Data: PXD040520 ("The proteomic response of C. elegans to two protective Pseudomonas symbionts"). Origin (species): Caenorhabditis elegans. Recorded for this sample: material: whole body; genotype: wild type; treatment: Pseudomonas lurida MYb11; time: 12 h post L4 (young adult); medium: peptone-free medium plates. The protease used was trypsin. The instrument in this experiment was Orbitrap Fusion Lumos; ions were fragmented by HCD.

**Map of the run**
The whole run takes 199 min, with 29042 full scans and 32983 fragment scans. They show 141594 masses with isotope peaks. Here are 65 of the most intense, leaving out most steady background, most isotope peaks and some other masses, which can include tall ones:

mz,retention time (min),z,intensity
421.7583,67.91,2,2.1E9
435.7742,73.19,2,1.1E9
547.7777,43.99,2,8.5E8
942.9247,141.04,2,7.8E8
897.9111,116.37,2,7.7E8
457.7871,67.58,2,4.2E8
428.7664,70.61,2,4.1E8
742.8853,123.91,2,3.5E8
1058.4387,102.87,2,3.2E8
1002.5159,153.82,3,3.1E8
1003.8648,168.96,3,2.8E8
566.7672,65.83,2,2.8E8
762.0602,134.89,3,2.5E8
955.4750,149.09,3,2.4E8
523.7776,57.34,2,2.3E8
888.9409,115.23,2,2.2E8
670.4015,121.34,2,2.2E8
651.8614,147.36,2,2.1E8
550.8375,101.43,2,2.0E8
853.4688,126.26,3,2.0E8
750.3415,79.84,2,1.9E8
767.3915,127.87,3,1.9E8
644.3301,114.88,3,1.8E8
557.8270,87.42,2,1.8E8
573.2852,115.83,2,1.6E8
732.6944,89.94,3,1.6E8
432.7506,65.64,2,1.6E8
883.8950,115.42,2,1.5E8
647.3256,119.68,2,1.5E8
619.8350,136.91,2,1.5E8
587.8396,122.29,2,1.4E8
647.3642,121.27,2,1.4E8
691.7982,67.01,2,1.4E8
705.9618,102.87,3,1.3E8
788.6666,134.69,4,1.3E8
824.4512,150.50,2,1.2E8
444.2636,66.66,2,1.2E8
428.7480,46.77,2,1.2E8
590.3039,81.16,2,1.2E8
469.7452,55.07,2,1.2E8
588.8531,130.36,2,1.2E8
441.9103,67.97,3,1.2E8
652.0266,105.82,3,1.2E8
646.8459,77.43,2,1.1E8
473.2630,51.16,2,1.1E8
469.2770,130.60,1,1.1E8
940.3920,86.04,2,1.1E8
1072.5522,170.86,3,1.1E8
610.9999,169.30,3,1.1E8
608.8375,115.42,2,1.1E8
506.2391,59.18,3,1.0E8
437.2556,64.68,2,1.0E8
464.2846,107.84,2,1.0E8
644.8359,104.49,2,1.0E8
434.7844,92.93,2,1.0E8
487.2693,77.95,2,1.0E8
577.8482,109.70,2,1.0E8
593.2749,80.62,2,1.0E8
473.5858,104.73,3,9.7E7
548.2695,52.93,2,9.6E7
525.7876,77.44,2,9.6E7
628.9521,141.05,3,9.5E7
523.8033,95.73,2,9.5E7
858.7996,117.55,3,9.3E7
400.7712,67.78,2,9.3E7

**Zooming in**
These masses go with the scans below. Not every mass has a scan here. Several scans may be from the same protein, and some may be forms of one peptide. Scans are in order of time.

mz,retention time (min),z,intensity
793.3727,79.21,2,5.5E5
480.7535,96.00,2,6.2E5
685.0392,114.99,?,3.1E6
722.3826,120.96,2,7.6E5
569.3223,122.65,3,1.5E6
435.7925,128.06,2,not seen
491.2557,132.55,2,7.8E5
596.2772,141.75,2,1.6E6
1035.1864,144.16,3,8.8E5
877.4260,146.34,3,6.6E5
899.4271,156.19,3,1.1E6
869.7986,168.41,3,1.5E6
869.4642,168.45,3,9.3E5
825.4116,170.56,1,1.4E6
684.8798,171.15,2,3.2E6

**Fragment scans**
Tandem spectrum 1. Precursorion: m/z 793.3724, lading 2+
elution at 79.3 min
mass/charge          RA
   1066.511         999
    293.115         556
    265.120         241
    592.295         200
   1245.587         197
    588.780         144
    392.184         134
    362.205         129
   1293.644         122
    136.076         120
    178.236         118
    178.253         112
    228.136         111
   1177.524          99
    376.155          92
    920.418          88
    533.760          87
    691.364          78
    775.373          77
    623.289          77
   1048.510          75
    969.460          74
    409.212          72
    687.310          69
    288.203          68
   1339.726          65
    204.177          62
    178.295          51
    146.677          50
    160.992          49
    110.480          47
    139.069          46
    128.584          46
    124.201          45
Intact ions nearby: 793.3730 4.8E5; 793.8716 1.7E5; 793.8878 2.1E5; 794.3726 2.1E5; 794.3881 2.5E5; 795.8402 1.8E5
Sequences that fit:
#1 YEVQPDYVTETGGK - 99%
Fragment ions:
immonium Y 136.076
int. VQ 228.136
a2+ 265.120
b2+ 293.115
y4+ 362.205
int. PDY 376.155
b3+ 392.184
y10++ 533.760
y11-H2O++ 588.780
y6+ 592.295
y7+ 691.364
y9+ 969.460
y10-H2O+ 1048.510
y10+ 1066.511
y12+ 1293.644

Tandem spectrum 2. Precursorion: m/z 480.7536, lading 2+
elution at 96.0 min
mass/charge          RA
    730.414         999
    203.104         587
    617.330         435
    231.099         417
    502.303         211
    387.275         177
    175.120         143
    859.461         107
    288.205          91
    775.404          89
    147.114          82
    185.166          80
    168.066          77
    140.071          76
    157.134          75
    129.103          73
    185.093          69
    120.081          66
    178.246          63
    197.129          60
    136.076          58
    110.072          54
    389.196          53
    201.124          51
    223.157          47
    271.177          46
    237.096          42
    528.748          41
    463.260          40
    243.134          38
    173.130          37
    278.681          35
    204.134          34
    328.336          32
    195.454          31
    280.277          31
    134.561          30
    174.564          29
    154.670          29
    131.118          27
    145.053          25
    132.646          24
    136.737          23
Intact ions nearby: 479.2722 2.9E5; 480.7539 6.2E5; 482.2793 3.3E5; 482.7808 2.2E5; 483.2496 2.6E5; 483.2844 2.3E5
Sequences that fit:
#1 TELDDVLR - 99%
Fragment ions:
y1+ 175.120
a2+ 203.104
b2+ 231.099
int. EL 243.134
y2-NH3+ 271.177
y2+ 288.205
y3+ 387.275
y4+ 502.303
y5+ 617.330
y6+ 730.414
y7+ 859.461

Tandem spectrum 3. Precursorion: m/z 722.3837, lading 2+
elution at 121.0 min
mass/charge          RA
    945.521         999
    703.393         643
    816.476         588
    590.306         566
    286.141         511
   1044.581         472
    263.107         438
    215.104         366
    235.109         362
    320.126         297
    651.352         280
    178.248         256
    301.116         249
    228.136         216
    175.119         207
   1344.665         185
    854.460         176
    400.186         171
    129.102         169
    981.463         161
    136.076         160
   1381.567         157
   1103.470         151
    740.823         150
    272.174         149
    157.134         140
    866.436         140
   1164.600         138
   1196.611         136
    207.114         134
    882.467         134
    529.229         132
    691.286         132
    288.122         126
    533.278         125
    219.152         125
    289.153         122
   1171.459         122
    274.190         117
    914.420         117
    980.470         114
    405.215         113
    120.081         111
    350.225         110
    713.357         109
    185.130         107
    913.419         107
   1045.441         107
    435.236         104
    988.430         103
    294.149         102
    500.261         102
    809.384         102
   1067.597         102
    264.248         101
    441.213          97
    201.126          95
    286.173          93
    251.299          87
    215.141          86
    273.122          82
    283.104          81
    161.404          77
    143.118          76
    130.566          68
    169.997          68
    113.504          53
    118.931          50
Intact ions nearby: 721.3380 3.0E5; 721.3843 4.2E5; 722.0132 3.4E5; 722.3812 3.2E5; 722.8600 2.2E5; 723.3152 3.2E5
Sequences that fit:
#1 VN(deam)GQVEILGFNPR - 98%
Fragment ions:
immonium F 120.081
y1+ 175.119
b2+ 215.104
y2+ 272.174
int. N(deam)GQ 301.116
b4+ 400.186
y4+ 533.278
y5+ 590.306
y6+ 703.393
y7+ 816.476
b8+ 854.460
y8+ 945.521
y9+ 1044.581

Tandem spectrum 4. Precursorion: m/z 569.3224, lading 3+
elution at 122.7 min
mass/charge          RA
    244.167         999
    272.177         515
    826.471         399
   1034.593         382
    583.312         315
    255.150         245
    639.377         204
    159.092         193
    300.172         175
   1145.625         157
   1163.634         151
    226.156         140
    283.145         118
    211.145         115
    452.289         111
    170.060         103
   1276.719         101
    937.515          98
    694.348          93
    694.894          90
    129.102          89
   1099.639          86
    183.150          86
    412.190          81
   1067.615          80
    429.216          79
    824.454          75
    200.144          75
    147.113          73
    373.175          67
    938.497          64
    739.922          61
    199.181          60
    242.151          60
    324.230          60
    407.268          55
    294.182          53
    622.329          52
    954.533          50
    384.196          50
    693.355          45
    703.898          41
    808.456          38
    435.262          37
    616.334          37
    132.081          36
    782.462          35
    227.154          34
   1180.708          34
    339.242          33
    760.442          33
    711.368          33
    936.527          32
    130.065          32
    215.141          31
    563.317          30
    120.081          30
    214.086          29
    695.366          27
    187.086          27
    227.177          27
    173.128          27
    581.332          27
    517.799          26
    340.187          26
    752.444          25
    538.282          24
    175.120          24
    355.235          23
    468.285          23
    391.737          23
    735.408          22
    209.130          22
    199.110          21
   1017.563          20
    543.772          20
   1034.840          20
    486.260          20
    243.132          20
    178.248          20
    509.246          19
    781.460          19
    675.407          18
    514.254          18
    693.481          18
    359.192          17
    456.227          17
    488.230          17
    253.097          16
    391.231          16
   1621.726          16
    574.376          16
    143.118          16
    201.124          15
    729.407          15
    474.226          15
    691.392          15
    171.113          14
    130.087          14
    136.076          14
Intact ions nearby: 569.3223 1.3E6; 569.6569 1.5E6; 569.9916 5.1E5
Sequences that fit:
#1 WLEPLLQPIKEDPK - 99%
Fragment ions:
y1-H2O+ 129.102
y1-NH3+ 130.087
y1+ 147.113
immonium W 159.092
int. PL-CO 183.150
int. LL-CO 199.181
int. PL 211.145
y2-H2O+ 226.156
int. LL 227.177
int. LQ 242.151
y2+ 244.167
a2+ 272.177
b2+ 300.172
int. PLL 324.230
int. PIK 339.242
int. LEP 340.187
int. LLQ 355.235
y3+ 359.192
int. KED 373.175
b3+ 429.216
int. PLLQ 452.289
int. PIKE 468.285
int. IKED 486.260
y4+ 488.230
p-H2O+++ 563.317
int. PIKED 583.312
y5+ 616.334
y11++ 639.377
y12-H2O++ 694.894
y12++ 703.898
y6+ 729.407
b6+ 752.444
y13++ 760.442
y7-H2O+ 808.456
y7+ 826.471
y8-H2O+ 936.527
y8-NH3+ 937.515
y8+ 954.533
y9+ 1067.615
y10+ 1180.708

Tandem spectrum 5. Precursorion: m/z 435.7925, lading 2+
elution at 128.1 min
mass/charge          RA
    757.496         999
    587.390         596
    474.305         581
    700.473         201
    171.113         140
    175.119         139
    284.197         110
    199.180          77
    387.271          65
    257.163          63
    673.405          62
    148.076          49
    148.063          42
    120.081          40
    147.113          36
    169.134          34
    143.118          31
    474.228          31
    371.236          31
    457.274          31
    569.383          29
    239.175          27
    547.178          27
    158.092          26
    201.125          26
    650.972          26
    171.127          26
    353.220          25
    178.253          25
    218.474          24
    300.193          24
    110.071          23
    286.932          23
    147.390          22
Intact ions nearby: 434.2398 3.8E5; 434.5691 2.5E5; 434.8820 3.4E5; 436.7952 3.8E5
Sequences that fit:
#1 IGLLSLVR - 98%
Fragment ions:
a2+ 143.118
y1-NH3+ 158.092
b2+ 171.113
y1+ 175.119
int. LS 201.125
y2-NH3+ 257.163
b3+ 284.197
int. SLV 300.193
y3+ 387.271
y4-NH3+ 457.274
y4+ 474.305
y5-H2O+ 569.383
y5+ 587.390
y6+ 700.473
y7+ 757.496

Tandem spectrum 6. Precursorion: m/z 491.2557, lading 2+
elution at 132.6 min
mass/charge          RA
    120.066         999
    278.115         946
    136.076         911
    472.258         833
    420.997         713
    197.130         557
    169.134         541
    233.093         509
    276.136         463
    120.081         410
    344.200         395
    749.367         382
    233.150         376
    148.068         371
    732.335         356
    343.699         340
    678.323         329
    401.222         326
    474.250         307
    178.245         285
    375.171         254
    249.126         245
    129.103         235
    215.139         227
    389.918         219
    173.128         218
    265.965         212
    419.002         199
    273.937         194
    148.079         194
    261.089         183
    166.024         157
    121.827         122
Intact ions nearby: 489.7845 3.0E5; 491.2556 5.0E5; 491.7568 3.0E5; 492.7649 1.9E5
Sequences that fit:
#1 YNPVFGALT - 99%
Fragment ions:
y1+ 120.066
immonium F 120.081
immonium Y 136.076
int. PV-CO 169.134
int. PV 197.130
y2-H2O+ 215.139
y2+ 233.150
b2-NH3+ 261.089
int. FGA 276.136
b2+ 278.115
int. PVF 344.200
b3+ 375.171
int. PVFG 401.222
int. PVFGA 472.258
b6+ 678.323
b7-NH3+ 732.335
b7+ 749.367

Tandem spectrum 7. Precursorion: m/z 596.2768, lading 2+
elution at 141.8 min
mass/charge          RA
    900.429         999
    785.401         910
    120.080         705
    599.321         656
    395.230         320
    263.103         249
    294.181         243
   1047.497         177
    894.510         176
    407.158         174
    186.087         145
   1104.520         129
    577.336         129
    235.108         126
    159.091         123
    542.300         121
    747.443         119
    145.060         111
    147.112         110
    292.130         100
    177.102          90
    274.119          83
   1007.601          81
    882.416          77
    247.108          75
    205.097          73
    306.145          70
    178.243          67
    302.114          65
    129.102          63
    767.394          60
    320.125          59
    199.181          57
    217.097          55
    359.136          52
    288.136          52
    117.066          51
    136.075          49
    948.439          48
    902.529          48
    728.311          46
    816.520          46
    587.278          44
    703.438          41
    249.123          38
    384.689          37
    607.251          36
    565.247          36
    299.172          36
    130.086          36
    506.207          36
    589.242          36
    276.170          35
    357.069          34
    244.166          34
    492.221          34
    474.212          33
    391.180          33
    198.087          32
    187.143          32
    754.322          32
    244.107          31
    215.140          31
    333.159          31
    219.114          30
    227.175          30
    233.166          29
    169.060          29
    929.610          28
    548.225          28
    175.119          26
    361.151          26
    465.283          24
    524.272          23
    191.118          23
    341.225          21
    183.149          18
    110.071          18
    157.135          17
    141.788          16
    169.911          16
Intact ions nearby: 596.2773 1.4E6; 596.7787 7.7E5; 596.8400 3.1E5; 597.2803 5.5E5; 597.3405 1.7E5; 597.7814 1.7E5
Sequences that fit:
#1 SGFDWGFTFK - 99%
Fragment ions:
a2+ 117.066
immonium F 120.080
y1-H2O+ 129.102
y1-NH3+ 130.086
b2+ 145.060
y1+ 147.112
immonium W 159.091
int. GF-CO 177.102
int. GF 205.097
int. FD-CO 235.108
int. WG 244.107
int. FT 249.123
int. FD 263.103
b3-H2O+ 274.119
y2-H2O+ 276.170
int. GFT-H2O 288.136
b3+ 292.130
y2+ 294.181
int. DW 302.114
int. GFT 306.145
int. GFD 320.125
int. DWG 359.136
y6-NH3++ 384.689
int. WGF 391.180
y3+ 395.230
b4+ 407.158
int. GFDW 506.207
y4+ 542.300
p-H2O++ 587.278
y5+ 599.321
y6-H2O+ 767.394
y6+ 785.401
y7-H2O+ 882.416
y7+ 900.429
y8+ 1047.497
y9+ 1104.520

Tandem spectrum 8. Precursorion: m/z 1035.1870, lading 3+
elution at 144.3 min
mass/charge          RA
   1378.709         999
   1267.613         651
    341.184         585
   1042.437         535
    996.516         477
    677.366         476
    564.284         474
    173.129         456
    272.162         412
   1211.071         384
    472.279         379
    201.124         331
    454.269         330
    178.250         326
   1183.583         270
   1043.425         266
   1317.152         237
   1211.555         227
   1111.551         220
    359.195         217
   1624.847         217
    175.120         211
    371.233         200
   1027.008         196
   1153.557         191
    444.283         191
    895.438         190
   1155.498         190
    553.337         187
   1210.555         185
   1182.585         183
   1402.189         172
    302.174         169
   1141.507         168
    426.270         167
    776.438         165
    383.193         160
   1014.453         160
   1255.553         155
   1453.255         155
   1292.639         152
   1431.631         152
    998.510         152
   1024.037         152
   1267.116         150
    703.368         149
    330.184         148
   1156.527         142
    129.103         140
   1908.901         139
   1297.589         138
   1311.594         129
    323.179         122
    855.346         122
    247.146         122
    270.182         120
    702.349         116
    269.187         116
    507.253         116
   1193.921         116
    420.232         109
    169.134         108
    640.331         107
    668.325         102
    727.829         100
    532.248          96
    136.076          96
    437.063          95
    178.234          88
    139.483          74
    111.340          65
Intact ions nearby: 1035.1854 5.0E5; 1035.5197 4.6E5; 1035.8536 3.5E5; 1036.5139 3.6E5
Sequences that fit:
#1 SLTGLVIDSGDGVTHC(cam)IPVADGYVIGSC(cam)IK - 99%
Fragment ions:
y1-H2O+ 129.103
immonium Y 136.076
a2+ 173.129
b2+ 201.124
int. GLV 270.182
int. LTG 272.162
b3+ 302.174
y6-H2O++ 330.184
b4-H2O+ 341.184
b4+ 359.195
int. TGLV 371.233
int. PVAD 383.193
y3+ 420.232
a5+ 444.283
b5-H2O+ 454.269
b5+ 472.279
y4+ 507.253
b6-H2O+ 553.337
y5+ 564.284
y6+ 677.366
y7+ 776.438
y9+ 996.516
y10+ 1111.551
y11+ 1182.585
y23++ 1210.555
y24++ 1267.116
y13+ 1378.709

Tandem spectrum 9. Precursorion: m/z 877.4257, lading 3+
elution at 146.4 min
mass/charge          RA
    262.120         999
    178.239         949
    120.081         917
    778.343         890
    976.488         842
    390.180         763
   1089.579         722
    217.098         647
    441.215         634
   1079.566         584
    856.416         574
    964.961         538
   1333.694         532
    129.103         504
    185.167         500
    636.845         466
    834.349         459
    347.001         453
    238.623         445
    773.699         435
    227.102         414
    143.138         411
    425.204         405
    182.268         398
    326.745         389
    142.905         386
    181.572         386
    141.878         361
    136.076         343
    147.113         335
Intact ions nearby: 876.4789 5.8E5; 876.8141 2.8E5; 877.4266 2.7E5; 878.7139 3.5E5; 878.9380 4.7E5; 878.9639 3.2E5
Sequences that fit:
#1 FNQLEAFTAEFNEISKEDQIEK - 60%
Fragment ions:
immonium F 120.081
y1-H2O+ 129.103
y1+ 147.113
b2+ 262.120
b3+ 390.180
y8+ 976.488
y9+ 1089.579

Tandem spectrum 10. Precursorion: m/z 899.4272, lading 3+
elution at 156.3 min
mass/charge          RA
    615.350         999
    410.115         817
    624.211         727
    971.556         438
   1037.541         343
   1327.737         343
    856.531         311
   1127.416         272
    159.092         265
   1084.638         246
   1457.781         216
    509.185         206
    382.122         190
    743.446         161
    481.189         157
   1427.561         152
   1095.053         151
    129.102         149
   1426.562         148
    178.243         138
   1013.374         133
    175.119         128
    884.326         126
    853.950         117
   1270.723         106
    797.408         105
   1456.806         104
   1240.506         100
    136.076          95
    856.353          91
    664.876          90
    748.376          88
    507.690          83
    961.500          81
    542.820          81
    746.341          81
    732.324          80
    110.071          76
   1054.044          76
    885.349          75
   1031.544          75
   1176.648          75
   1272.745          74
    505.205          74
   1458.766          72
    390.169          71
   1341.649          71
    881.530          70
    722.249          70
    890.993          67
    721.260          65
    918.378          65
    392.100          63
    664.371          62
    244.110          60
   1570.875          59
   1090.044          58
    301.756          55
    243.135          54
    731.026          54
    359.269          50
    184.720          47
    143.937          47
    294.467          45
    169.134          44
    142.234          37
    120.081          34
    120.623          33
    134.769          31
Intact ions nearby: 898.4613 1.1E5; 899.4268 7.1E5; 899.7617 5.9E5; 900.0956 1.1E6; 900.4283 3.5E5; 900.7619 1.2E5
Sequences that fit:
#1 C(pyrocam)EHVDPYENLEGWLDLKPLTER - 70%
Fragment ions:
immonium H 110.071
immonium Y 136.076
immonium W 159.092
y1+ 175.119
int. LE 243.135
int. GW 244.110
a3+ 382.122
int. PYE 390.169
b3-H2O+ 392.100
b3+ 410.115
a4+ 481.189
b4+ 509.185
y9++ 542.820
y5+ 615.350
b5+ 624.211
y11++ 664.371
y11++ iso1 664.876
b6+ 721.260
y6+ 743.446
int. PYENLE 746.341
y7+ 856.531
b7+ 884.326
y8+ 971.556
b8+ 1013.374
y9+ 1084.638
b9+ 1127.416
b10+ 1240.506
y10+ 1270.723
y11+ 1327.737
b12+ 1426.562
b12+ iso1 1427.561
y12+ 1456.806

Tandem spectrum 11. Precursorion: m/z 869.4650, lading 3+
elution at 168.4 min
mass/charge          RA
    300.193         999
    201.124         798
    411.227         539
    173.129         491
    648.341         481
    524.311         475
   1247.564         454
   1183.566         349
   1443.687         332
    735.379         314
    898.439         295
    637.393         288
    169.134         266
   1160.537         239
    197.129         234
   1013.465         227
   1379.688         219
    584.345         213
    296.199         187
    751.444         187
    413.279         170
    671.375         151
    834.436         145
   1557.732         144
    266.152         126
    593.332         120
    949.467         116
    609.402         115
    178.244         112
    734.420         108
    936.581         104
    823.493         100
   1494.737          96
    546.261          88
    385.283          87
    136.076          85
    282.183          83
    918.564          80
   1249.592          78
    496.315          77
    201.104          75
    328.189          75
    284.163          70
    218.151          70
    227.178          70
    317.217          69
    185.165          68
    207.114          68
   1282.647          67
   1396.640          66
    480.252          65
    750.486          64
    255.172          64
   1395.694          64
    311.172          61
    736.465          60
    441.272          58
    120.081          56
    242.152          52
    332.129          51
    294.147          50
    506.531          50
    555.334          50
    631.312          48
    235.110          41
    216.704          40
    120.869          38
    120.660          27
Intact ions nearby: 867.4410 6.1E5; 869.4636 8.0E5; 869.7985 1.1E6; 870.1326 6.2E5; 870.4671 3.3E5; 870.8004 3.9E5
Sequences that fit:
#1 SIVLPVVDLINPVSFDYSPSM(ox)VAK - 99%
Fragment ions:
immonium F 120.081
immonium Y 136.076
int. PV-CO 169.134
a2+ 173.129
int. PV 197.129
b2+ 201.124
int. SF-CO 207.114
y2+ 218.151
int. LI 227.178
int. SF 235.110
int. PVS-H2O 266.152
b3-H2O+ 282.183
int. PVS 284.163
int. PVV 296.199
b3+ 300.193
int. NPV 311.172
y3+ 317.217
int. VDL 328.189
int. PSM(ox) 332.129
a4+ 385.283
int. PVVD 411.227
b4+ 413.279
int. VDLI 441.272
int. PVVDL 524.311
int. PVSFD 546.261
y6-CH4SO+ 584.345
b6+ 609.402
y6-NH3+ 631.312
int. PVVDLI 637.393
y6+ 648.341
y7-CH4SO+ 671.375
y7+ 735.379
b8+ 823.493
y8-CH4SO+ 834.436
y8+ 898.439
b9-H2O+ 918.564
b9+ 936.581
y9-CH4SO+ 949.467
y9+ 1013.465
y10+ 1160.537
y11-CH4SO+ 1183.566
y11+ 1247.564
y13-CH4SO+ 1379.688
y13+ 1443.687
y14+ 1557.732

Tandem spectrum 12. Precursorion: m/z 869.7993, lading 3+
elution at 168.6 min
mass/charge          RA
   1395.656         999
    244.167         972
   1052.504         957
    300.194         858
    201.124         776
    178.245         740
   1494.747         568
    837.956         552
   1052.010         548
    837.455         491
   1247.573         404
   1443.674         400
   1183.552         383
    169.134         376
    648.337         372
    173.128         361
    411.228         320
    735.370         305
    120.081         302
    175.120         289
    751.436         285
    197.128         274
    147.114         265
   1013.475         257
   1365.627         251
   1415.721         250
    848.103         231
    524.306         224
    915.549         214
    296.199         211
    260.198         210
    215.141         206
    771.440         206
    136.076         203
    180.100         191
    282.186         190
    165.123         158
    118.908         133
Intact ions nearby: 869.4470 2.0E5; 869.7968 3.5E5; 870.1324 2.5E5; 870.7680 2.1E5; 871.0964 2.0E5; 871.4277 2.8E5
Sequences that fit:
#1 SIVLPVVDLINPVSFDYSPSM(ox)VAK isolated at M+1 - 85%
Fragment ions:
immonium F 120.081
immonium Y 136.076
y1+ 147.114
a2+ 173.128
b2+ 201.124
b3-H2O+ 282.186
int. PVV 296.199
b3+ 300.194
int. PVVD 411.228
int. PVVDL 524.306
y6+ 648.337
y7+ 735.370
y9+ 1013.475
y11+ 1247.573
y13+ 1443.674

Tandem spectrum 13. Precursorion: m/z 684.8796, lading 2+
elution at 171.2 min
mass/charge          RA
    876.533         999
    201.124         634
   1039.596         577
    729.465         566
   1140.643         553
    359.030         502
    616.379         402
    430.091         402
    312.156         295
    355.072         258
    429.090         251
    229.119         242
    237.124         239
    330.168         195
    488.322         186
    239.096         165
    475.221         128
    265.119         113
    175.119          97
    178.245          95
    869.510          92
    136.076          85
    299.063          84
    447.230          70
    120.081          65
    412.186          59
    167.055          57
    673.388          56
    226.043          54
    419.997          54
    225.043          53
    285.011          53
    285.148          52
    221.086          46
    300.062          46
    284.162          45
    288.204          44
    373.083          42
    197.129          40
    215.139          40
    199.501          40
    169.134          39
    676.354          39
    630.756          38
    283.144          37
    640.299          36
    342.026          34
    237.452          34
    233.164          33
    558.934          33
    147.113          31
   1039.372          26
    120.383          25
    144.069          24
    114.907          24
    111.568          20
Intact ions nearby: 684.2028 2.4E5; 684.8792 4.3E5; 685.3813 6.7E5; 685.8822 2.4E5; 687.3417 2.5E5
Sequences that fit:
#1 DITYFIQSLLR - 99%
Fragment ions:
immonium F 120.081
immonium Y 136.076
y1+ 175.119
int. IT-H2O 197.129
a2+ 201.124
int. IT 215.139
b2+ 229.119
int. TY-CO 237.124
int. TY 265.119
y2+ 288.204
b3-H2O+ 312.156
b3+ 330.168
int. TYF 412.186
b4-H2O+ 475.221
y4+ 488.322
y5+ 616.379
b5+ 640.299
y6+ 729.465
y7+ 876.533
y8+ 1039.596
y9+ 1140.643

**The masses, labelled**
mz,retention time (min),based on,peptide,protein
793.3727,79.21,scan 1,YEVQPDYVTETGGK,let-418
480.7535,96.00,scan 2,TELDDVLR,let-418 (or a close relative)
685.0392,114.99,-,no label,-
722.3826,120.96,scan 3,VN(deam)GQVEILGFNPR,let-418
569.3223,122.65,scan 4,WLEPLLQPIKEDPK,gly-8
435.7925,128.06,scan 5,IGLLSLVR,let-418
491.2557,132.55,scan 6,YNPVFGALT,arx-1
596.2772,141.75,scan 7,SGFDWGFTFK,gly-8
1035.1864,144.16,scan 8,SLTGLVIDSGDGVTHC(cam)IPVADGYVIGSC(cam)IK,arx-1
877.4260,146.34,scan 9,FNQLEAFTAEFNEISKEDQIEK (uncertain),"let-418, if the peptide is right"
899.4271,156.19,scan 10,C(pyrocam)EHVDPYENLEGWLDLKPLTER (uncertain),"gly-8, if the peptide is right"
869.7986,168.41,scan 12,SIVLPVVDLINPVSFDYSPSM(ox)VAK isolated at M+1,gly-8
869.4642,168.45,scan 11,SIVLPVVDLINPVSFDYSPSM(ox)VAK,gly-8
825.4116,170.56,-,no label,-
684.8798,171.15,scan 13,DITYFIQSLLR,arx-1

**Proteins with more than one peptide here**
- Scans 1, 2, 3 and 5: 4 peptides of Protein let-418 (let-418, G5EBZ4). These scans cover residues 588-601, 1090-1097, 1293-1305 and 1382-1389 of its 1829 residues. 1 of the peptides could also come from a close relative. Scan 9 may belong here too.
- Scans 4, 7, 11 and 12: 3 peptides of Probable N-acetylgalactosaminyltransferase 8 (gly-8, O45293). These scans cover residues 212-259 of its 421 residues. Scan 10 may belong here too.
- Scans 6, 8 and 13: 3 peptides of Actin-related protein 3 (arx-1, Q9N4I0). These scans cover residues 169-198, 206-216 and 417-425 of its 425 residues.